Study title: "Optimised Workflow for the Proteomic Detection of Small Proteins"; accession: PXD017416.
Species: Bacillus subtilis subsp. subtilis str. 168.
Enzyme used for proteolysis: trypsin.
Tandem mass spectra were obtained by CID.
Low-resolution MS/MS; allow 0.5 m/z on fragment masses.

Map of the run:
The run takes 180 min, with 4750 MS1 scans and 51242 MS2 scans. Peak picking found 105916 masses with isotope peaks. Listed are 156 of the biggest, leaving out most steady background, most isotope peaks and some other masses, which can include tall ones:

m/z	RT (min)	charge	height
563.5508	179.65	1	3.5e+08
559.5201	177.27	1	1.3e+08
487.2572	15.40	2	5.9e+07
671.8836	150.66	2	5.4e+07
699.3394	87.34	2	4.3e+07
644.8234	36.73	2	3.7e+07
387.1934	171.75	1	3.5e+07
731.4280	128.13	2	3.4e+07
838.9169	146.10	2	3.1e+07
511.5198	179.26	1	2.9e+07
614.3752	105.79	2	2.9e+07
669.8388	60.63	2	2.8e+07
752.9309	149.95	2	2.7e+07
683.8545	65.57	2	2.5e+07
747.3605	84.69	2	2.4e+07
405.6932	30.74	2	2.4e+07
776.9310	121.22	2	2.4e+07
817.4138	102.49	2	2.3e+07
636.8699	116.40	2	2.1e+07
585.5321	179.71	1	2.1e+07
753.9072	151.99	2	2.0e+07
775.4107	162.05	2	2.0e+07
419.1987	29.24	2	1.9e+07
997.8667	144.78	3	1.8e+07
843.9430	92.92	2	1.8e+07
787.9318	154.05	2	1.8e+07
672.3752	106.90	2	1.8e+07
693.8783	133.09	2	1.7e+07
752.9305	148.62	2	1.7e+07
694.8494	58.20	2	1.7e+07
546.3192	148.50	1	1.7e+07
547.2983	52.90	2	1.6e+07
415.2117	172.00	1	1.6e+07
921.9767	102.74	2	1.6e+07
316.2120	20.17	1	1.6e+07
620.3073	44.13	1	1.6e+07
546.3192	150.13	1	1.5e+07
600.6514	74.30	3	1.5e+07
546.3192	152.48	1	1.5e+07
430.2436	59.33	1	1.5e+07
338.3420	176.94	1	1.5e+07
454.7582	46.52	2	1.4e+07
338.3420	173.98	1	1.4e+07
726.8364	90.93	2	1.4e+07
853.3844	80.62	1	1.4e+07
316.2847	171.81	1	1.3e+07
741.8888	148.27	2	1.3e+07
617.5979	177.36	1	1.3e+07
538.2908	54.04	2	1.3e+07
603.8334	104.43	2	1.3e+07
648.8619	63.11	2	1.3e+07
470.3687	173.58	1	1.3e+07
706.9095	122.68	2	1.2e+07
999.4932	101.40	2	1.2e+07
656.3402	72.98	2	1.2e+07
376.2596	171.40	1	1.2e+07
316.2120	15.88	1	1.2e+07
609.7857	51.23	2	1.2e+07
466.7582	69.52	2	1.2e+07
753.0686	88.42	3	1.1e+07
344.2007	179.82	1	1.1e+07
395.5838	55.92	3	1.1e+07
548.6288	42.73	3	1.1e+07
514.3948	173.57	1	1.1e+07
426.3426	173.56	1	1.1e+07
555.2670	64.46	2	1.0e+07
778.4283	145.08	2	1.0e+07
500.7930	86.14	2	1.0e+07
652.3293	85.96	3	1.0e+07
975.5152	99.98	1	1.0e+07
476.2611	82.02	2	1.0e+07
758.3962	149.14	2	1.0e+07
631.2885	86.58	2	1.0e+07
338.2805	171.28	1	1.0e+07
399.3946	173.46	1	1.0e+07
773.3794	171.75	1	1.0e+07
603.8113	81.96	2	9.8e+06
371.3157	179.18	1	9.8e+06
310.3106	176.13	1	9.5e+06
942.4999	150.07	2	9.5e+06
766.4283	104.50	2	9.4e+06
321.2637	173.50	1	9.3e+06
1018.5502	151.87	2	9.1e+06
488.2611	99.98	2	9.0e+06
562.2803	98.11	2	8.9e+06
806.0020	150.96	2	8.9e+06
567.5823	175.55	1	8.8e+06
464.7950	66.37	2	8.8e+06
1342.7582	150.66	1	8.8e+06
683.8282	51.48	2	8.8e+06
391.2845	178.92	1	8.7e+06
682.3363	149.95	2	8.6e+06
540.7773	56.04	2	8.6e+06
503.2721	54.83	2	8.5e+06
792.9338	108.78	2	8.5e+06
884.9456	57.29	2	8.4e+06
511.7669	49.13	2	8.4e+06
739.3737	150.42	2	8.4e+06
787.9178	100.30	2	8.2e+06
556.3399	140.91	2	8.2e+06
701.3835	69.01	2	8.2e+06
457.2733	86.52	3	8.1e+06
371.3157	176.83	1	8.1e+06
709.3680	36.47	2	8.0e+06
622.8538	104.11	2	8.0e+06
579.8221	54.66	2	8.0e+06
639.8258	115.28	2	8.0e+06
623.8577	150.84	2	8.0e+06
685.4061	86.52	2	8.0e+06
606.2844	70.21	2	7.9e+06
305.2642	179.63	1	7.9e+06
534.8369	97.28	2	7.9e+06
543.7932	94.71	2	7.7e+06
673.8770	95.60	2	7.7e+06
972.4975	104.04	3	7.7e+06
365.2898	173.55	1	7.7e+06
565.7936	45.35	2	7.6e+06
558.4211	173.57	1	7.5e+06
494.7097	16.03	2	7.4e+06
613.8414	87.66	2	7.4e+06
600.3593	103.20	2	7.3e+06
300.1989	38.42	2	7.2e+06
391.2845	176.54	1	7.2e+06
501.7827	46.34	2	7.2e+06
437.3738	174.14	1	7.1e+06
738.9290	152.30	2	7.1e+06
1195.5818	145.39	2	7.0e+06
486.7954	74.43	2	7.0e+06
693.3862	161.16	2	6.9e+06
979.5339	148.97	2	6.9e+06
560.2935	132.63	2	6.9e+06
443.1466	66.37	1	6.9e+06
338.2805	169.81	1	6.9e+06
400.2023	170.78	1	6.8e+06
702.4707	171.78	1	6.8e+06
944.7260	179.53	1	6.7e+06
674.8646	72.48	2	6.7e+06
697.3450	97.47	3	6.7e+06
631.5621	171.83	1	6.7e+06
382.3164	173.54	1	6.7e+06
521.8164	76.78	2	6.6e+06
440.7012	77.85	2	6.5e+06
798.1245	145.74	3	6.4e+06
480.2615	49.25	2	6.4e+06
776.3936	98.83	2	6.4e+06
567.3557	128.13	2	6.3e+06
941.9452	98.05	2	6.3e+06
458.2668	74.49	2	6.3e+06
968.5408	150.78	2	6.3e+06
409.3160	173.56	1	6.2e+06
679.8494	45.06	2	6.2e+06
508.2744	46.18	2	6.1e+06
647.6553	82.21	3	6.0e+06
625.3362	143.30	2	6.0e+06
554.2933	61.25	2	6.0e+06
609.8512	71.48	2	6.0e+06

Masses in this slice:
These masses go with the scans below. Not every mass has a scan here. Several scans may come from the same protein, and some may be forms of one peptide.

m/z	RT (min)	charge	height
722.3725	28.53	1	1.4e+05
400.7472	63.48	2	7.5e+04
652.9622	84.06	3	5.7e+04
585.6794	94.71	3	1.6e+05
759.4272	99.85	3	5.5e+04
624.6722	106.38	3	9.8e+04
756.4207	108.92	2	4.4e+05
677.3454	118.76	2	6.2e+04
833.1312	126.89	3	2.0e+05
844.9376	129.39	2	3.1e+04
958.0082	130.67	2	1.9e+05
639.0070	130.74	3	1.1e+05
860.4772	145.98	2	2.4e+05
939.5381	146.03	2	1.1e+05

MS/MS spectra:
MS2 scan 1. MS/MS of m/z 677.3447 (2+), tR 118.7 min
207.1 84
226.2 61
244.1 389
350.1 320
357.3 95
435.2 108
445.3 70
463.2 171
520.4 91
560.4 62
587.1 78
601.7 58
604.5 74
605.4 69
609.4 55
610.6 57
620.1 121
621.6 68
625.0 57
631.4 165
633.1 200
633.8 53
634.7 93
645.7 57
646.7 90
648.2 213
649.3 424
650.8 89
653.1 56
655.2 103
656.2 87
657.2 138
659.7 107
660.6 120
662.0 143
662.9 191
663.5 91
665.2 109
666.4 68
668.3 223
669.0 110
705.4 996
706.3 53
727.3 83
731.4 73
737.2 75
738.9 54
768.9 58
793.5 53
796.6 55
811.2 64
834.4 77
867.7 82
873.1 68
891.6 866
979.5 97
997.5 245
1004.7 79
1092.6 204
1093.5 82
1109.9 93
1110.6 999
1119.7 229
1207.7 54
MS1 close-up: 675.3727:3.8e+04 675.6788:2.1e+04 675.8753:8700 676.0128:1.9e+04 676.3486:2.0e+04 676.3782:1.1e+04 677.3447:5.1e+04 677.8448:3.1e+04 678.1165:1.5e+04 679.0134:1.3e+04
Peak assignments: y2 +PK at 244.1; y3 +I at 357.3; y4 +Y at 520.4; y6 +GQ at 705.4; y7 +W at 891.6; y8 +L at 1004.7; y9 +D at 1119.7; y9++ at 560.4; y10++ +F at 633.8; b3 +SFD at 350.1; b4 +L at 463.2; b5 +W at 649.3; b6 +G at 706.3; b7 +Q at 834.4; b8 +Y at 997.5; b9 +I at 1110.6; b10 +P at 1207.7; y2-H2O at 226.2; b4-H2O at 445.3; b8-H2O at 979.5; b9-H2O at 1092.6; a2 at 207.1; a4 at 435.2; y5-NH3 or b5-H2O at 631.4; prec-H2O++ at 668.3
Potential peptides:
* SFDLWGQYIPK [0.99]
Source protein: Uncharacterized protein YyaP (yyaP, P37508)

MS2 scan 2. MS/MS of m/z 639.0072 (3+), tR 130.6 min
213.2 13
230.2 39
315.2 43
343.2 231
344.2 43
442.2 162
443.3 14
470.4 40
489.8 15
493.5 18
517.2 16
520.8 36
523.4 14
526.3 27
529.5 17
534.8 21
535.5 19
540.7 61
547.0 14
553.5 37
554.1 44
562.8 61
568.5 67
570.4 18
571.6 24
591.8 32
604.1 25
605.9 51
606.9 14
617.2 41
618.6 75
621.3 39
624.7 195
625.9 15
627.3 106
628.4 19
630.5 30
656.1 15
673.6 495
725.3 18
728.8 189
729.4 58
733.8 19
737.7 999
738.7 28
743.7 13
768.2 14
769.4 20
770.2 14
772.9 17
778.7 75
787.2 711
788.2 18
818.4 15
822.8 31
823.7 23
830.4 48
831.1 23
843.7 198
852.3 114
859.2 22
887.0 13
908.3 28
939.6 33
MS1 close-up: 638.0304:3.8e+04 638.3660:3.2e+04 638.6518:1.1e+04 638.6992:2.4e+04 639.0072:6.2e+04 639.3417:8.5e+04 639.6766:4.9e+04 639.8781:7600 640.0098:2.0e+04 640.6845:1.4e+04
Peak assignments: y8 at 939.6; y8++ at 470.4; y9++ +T at 520.8; y10++ +T at 571.6; y12++ +GF at 673.6; y13++ +Q at 737.7; y14++ +V at 787.2; y15++ +L at 843.7; b2 +(carb)-GE at 230.2; b3 +L at 343.2; b4 +V at 442.2; b6 +QG at 627.3; a3 at 315.2; y13-H2O++ or y13-NH3++ at 728.8; b4 iso1 at 443.3; b6 iso1 at 628.4
Potential peptides:
* (carb)-GELVQGFTTPGQFLHLK [0.85]
* another sequence or form [0.15]
Source protein: Dihydroorotate dehydrogenase B (NAD(+)), electron transfer subunit (pyrK, P25983)

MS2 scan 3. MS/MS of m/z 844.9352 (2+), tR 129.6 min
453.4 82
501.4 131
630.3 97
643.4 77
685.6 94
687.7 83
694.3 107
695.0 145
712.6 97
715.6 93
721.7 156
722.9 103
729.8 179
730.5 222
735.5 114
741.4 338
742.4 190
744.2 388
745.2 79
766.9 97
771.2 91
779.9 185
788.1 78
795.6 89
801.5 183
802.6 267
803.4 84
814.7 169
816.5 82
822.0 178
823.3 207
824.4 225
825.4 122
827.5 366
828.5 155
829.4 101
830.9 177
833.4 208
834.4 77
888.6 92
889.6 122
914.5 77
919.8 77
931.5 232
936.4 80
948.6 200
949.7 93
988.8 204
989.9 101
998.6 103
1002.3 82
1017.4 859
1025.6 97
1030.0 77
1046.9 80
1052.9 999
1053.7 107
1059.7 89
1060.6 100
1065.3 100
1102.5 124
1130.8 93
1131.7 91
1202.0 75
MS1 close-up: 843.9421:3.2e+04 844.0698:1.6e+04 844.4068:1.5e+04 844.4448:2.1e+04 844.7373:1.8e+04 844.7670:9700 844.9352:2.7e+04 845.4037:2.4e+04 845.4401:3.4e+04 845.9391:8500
Peak assignments: y6 at 630.3; y7 +K(carb) at 801.5; y8 +F at 948.6; y13++ at 715.6; y14++ +C(cam) at 795.6; b7 at 741.4; b8 +F at 888.6; b9 +K(carb) at 1059.7; b10 +A at 1130.8; b13++ +QEV at 744.2; b7 iso1 at 742.4; y8 iso1 at 949.7
Potential peptides:
* VC(cam)LDGPVFK(carb)AQEVAL [0.80]
* another sequence or form [0.20]
Source protein: Dihydroorotate dehydrogenase B (NAD(+)), electron transfer subunit (pyrK, P25983), if the peptide is right

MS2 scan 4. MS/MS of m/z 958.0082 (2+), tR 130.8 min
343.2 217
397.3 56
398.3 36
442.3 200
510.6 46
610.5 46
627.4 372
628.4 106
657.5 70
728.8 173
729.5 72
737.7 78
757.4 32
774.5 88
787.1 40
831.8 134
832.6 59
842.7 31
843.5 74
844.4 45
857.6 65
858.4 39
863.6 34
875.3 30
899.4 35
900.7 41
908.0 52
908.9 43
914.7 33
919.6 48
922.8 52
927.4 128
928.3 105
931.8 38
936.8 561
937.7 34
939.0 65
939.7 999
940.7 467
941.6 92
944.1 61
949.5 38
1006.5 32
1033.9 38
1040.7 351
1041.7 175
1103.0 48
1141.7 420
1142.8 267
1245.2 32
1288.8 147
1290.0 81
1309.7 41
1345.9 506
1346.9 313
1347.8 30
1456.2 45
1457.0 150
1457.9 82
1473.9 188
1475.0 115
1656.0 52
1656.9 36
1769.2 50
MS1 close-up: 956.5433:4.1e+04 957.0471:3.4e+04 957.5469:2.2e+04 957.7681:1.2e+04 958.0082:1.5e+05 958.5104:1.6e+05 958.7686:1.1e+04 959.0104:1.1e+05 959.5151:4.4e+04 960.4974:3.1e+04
Same neutral mass as scan 2, in a different charge state and at about the same time. Recurring here: that scan's b3, b4, b6, y8, y13++, y14++ and y15++.
Peak assignments: y3 +HLK at 397.3; y4 +L at 510.6; y5 +F at 657.5; y7 +GQ at 842.7; y8 +P at 939.7; y9 +T at 1040.7; y10 +T at 1141.7; y11 +F at 1288.8; y12 +G at 1345.9; y13 +Q at 1473.9; y13++ at 737.7; y14++ +V at 787.1; y15++ +L at 843.5; b3 +(carb)-GEL at 343.2; b4 +V at 442.3; b6 +QG at 627.4; b7 +F at 774.5; b15 at 1656.0; y13-H2O++ at 728.8; b6-NH3 at 610.5; b7-NH3 at 757.4; b8-H2O at 857.6; b6 iso1 at 628.4; y8 iso1 at 940.7; y9 iso1 at 1041.7; y10 iso1 at 1142.8; y11 iso1 at 1290.0; y12 iso1 at 1346.9; y13 iso1 at 1475.0; b15 iso1 at 1656.9
Potential peptides:
* (carb)-GELVQGFTTPGQFLHLK [0.90]
Source protein: Dihydroorotate dehydrogenase B (NAD(+)), electron transfer subunit (pyrK, P25983)

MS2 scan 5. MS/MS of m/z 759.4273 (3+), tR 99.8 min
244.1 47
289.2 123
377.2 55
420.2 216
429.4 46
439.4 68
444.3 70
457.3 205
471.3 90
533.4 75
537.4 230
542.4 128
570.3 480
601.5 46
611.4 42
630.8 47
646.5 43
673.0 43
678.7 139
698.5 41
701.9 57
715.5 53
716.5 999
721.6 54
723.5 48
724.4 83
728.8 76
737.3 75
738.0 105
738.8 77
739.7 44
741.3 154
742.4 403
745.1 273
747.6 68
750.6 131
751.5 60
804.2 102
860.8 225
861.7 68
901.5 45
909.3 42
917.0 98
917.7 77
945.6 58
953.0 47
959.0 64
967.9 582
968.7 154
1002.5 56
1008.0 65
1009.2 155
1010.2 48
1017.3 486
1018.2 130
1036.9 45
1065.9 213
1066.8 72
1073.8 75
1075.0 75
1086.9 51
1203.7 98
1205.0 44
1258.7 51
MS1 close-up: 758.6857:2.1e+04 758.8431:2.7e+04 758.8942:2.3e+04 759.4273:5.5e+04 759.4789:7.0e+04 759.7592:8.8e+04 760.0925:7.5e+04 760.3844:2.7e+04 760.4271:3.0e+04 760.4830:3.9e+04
Peak assignments: y10 at 1073.8; y10++ at 537.4; y14++ at 804.2; y15++ +I at 860.8; y16++ +I at 917.0; y17++ +T at 967.9; y18++ +V at 1017.3; y18+++ at 678.7; b2 +NE at 244.1; b10 at 1203.7; b11++ +G at 630.8; b18++ at 1009.2; b19++ +L at 1065.9
Potential peptides:
* NEVTIIYRVDGEGTRLLSLK [0.99]
Source protein: Dihydroorotate dehydrogenase B (NAD(+)), electron transfer subunit (pyrK, P25983)

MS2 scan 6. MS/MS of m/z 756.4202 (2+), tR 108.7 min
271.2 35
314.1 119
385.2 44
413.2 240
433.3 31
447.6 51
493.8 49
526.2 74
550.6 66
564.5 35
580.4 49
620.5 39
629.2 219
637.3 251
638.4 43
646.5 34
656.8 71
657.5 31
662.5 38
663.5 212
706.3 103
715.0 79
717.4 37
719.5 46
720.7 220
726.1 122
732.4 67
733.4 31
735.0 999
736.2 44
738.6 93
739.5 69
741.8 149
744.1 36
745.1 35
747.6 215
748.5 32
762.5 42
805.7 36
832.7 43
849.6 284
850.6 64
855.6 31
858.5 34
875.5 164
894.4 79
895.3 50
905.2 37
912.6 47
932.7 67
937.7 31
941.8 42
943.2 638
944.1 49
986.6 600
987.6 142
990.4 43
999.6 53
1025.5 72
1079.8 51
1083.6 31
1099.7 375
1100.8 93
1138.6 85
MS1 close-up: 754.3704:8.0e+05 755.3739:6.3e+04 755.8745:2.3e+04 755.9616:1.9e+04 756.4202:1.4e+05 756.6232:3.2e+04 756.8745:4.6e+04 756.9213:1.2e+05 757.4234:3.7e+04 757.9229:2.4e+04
Peak assignments: y4 at 433.3; y5 +F at 580.4; y6 +G at 637.3; y8 +VL at 849.6; y9 +H at 986.6; y10 +I at 1099.7; y13++ +VNV at 706.3; b3 +(carb)-GVN at 314.1; b4 +V at 413.2; b5 +I at 526.2; b6 +H at 663.5; b7 +V at 762.5; b8 +L at 875.5; b9 +G at 932.7; b10 +F at 1079.8; y7-H2O at 732.4; b6-NH3 at 646.5; b8-NH3 at 858.5; a4 at 385.2; prec-H2O++ at 747.6; y6 iso1 at 638.4; y8 iso1 at 850.6; y9 iso1 at 987.6; y10 iso1 at 1100.8
Potential peptides:
* (carb)-GVNVIHVLGFQSAK [0.85]
* another sequence or form [0.15]
Source protein: Dihydroorotate dehydrogenase B (NAD(+)), electron transfer subunit (pyrK, P25983)

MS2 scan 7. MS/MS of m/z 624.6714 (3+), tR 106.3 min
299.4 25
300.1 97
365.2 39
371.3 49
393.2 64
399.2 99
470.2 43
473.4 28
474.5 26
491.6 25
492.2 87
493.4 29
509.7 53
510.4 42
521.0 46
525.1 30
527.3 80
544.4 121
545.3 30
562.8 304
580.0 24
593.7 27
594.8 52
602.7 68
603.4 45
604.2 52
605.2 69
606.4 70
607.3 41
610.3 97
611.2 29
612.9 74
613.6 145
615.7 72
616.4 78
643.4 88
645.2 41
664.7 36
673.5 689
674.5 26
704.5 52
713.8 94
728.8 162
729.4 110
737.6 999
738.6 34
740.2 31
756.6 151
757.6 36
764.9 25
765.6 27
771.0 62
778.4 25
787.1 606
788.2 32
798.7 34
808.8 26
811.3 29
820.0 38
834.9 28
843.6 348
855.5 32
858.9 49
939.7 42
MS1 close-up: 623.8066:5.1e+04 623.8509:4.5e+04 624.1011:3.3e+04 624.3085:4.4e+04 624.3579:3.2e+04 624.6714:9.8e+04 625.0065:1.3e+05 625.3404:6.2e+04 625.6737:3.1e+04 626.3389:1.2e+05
Against scan 2, the neutral mass is about 43.01 Da lighter. The peaks in common include that scan's y12++, y13++, y14++ and y15++. Shifted by that mass: scan 2's b3 to 300.1, b4 to 399.2.
Peak assignments: y4 at 510.4; y12++ at 673.5; y13++ +Q at 737.6; y14++ +V at 787.1; y15++ +L at 843.6; y15+++ at 562.8; b3 +GEL at 300.1; b4 +V at 399.2; b5 +Q at 527.3; b11++ at 544.4; b14-H2O++ at 729.4; y4-H2O or y13+++ at 492.2
Potential peptides:
* GELVQGFTTPGQFLHLK [0.99]
Source protein: Dihydroorotate dehydrogenase B (NAD(+)), electron transfer subunit (pyrK, P25983)

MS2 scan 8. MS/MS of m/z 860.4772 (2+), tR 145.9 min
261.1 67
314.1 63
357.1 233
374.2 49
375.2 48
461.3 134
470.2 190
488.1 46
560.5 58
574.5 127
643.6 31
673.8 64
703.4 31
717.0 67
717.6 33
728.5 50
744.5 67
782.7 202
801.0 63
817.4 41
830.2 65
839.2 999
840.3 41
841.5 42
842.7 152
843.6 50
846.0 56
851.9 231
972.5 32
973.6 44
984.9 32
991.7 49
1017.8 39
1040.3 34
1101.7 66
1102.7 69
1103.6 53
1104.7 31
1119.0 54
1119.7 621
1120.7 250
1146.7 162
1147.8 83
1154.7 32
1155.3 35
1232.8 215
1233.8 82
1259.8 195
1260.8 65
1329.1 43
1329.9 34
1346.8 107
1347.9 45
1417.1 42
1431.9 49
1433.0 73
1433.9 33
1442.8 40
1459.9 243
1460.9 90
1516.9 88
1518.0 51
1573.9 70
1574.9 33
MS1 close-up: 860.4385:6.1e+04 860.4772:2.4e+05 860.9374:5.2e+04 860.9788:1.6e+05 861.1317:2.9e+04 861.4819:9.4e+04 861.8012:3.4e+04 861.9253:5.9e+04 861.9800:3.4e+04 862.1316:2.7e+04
Peak assignments: y3 +GGK at 261.1; y4 +I at 374.2; y5 +S at 461.3; y6 +I at 574.5; y7 +E at 703.4; y10 +PRY at 1119.7; y10++ at 560.5; y11 +L at 1232.8; y13 +SL at 1433.0; y13++ at 717.0; y14++ +M at 782.7; b3 +(carb)-LMS at 375.2; b8 at 1017.8; b9 +E at 1146.7; b10 +I at 1259.8; b11 +S at 1346.8; b12 +I at 1459.9; b13 +G at 1516.9; b14 +G at 1573.9; y10-H2O at 1101.7; y10-NH3 at 1102.7; b3-H2O at 357.1; b4-H2O at 470.2; b12-NH3 at 1442.8; a12 at 1431.9; y10-NH3 iso1 at 1103.6; y10 iso1 at 1120.7; b9 iso1 at 1147.8; y11 iso1 at 1233.8; b10 iso1 at 1260.8; b11 iso1 at 1347.9; y13 iso1 at 1433.9; b12 iso1 at 1460.9; b13 iso1 at 1518.0; b14 iso1 at 1574.9
Potential peptides:
* (carb)-LMSLLPRYEISIGGK [0.85]
* another sequence or form [0.15]
Source protein: Uncharacterized protein YxjI (yxjI, P94352)

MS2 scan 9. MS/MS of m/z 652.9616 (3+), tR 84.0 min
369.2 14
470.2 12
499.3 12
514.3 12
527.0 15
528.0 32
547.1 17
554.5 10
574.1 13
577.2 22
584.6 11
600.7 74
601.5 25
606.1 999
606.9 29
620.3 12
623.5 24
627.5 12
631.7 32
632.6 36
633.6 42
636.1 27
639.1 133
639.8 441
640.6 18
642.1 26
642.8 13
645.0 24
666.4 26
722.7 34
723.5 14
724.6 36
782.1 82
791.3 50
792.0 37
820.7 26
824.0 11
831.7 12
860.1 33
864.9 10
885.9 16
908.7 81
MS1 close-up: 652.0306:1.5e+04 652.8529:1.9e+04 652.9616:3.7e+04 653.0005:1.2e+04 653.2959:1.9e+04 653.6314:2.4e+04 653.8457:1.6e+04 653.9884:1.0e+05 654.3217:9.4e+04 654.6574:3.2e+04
Peak assignments: b12++ or y12-H2O++ at 782.1
Potential peptides:
* (carb)-DAFHIYDRDEQETFK [0.25]
* another sequence or form [0.75]
Source protein: Uncharacterized protein YxjI (yxjI, P94352), if the peptide is right

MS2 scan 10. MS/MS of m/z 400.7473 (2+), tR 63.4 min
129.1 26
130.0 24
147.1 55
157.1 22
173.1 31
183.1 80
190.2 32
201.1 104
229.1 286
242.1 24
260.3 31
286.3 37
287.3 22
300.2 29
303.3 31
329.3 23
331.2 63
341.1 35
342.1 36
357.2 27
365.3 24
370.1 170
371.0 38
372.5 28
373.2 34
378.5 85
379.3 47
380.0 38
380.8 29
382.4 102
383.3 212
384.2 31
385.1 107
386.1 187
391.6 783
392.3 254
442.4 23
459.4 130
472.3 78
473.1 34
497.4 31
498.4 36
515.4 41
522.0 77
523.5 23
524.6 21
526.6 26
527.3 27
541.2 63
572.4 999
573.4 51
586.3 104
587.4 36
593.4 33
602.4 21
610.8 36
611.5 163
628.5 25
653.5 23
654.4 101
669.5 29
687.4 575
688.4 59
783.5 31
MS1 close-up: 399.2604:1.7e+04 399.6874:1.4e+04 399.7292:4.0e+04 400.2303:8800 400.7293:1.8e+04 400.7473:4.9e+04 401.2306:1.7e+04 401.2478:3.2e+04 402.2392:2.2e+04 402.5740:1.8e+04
Peak assignments: y1 +K at 147.1; y2 +L at 260.3; y3 +A at 331.2; y4 +Q at 459.4; y5 +L at 572.4; y6 +D at 687.4; b2 +ID at 229.1; b6 at 654.4; y1-H2O at 129.1; y6-H2O at 669.5; a2 at 201.1; prec-H2O++ at 391.6; y5 iso1 at 573.4; y6 iso1 at 688.4
Potential peptides:
* IDLQALK [0.90]
Source protein: Uncharacterized EAL-domain containing protein YkuI (ykuI, O35014)

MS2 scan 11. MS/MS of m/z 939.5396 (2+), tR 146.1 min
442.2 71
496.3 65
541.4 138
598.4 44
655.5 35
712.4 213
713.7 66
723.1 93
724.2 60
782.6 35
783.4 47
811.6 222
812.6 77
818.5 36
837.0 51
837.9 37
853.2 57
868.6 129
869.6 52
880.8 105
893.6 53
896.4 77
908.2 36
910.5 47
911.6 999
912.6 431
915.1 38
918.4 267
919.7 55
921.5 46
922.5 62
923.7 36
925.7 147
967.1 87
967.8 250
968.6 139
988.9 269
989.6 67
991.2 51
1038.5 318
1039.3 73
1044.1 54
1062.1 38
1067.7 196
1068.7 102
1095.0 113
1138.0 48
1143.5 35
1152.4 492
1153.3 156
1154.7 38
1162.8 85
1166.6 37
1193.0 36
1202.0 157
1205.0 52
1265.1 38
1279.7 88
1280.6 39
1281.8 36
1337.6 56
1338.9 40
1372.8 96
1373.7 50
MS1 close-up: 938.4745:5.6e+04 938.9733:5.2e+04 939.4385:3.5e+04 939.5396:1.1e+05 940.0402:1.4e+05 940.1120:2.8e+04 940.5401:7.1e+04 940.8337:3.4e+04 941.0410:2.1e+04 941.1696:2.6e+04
Peak assignments: y8 at 911.6; y10 +GV at 1067.7; y11 +V at 1166.6; b4 at 442.2; b5 +V at 541.4; b6 +G at 598.4; b7 +G at 655.5; b8 +G at 712.4; b9 +V at 811.6; b10 +G at 868.6; b11 +V at 967.8; y8-H2O at 893.6; b9 iso1 at 812.6; b10 iso1 at 869.6; y8 iso1 at 912.6; b11 iso1 at 968.6; y10 iso1 at 1068.7
Potential peptides:
* (carb)-TALLVGGGVGVPPLQELSK [0.40]
* another sequence or form [0.60]
Source protein: Dihydroorotate dehydrogenase B (NAD(+)), electron transfer subunit (pyrK, P25983), if the peptide is right

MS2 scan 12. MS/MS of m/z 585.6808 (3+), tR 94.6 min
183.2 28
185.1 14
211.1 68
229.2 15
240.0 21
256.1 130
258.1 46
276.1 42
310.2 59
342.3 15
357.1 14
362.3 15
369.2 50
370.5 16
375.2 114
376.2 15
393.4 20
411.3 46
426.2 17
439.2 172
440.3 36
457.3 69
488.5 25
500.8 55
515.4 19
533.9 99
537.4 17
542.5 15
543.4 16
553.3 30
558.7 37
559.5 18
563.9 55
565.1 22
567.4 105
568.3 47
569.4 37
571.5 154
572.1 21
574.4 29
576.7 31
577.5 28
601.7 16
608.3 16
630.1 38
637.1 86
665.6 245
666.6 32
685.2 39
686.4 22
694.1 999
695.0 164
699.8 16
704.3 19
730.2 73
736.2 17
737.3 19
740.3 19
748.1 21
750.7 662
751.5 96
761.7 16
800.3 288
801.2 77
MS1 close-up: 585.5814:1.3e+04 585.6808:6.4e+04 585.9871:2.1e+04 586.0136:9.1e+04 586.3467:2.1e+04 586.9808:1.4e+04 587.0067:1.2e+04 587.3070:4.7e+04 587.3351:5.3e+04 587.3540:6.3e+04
Peak assignments: y10++ at 558.7; y12++ +GV at 637.1; y13++ +G at 665.6; y14++ +G at 694.1; y15++ +L at 750.7; y16++ +V at 800.3; y16+++ at 533.9; b2 +(carb)-IV at 256.1; b3 +L at 369.2
Potential peptides:
* (carb)-IVLGGGVSRAGELLRSK [0.80]
* another sequence or form [0.20]
Source protein: Glucokinase (glcK, P54495), if the peptide is right

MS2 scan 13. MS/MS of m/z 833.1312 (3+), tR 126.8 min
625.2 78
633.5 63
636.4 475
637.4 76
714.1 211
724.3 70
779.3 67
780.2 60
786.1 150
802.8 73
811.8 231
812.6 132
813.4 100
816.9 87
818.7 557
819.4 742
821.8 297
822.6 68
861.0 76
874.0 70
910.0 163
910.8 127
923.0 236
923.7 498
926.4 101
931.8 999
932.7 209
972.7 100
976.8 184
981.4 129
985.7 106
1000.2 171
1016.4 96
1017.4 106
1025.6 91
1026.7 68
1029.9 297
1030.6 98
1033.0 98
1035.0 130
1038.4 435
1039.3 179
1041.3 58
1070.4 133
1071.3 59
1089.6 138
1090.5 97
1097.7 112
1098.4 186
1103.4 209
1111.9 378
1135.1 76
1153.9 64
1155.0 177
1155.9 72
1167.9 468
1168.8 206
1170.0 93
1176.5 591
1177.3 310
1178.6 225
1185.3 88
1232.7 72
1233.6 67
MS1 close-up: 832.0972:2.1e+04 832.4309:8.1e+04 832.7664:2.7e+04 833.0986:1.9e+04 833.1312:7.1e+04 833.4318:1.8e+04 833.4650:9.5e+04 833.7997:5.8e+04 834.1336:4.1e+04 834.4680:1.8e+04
Peak assignments: y5 at 636.4; y11 at 1232.7; y19++ at 1070.4; y21++ +SE at 1178.6; b11++ at 633.5; b16++ at 874.0; b17++ +D at 931.8; b18++ +V at 981.4; b19++ +N at 1038.4; b20++ +F at 1111.9; b21++ +E at 1176.5; y5 iso1 at 637.4; y11 iso1 at 1233.6
Potential peptides:
* (carb)-VSEAVTPLLRRPISIADVNFEK [0.75]
* another sequence or form [0.25]
Source protein: Dihydroorotate dehydrogenase B (NAD(+)), electron transfer subunit (pyrK, P25983), if the peptide is right

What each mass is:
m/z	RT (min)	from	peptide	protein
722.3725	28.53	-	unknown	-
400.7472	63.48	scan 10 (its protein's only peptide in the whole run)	IDLQALK	ykuI (rests on one peptide)
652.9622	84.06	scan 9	(carb)-DAFHIYDRDEQETFK (only a guess)	yxjI, if the peptide is right
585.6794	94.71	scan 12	(carb)-IVLGGGVSRAGELLRSK (uncertain)	glcK, if the peptide is right
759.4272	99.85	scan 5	NEVTIIYRVDGEGTRLLSLK	pyrK
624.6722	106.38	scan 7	GELVQGFTTPGQFLHLK	pyrK
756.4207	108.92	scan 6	(carb)-GVNVIHVLGFQSAK	pyrK
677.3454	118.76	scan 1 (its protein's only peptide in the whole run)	SFDLWGQYIPK	yyaP (rests on one peptide)
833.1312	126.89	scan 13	(carb)-VSEAVTPLLRRPISIADVNFEK (uncertain)	pyrK, if the peptide is right
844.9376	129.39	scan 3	VC(cam)LDGPVFK(carb)AQEVAL (uncertain)	pyrK, if the peptide is right
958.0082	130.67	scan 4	(carb)-GELVQGFTTPGQFLHLK	pyrK
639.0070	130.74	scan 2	(carb)-GELVQGFTTPGQFLHLK	pyrK
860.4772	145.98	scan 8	(carb)-LMSLLPRYEISIGGK	yxjI
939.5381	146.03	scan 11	(carb)-TALLVGGGVGVPPLQELSK (only a guess)	pyrK, if the peptide is right

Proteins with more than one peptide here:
- Scans 2, 4, 5, 6 and 7: 3 peptides of Dihydroorotate dehydrogenase B (NAD(+)), electron transfer subunit (pyrK, P25983). These scans cover residues 25-41, 64-83 and 133-146 of its 256 residues. Scans 3, 11 and 13 may belong here too.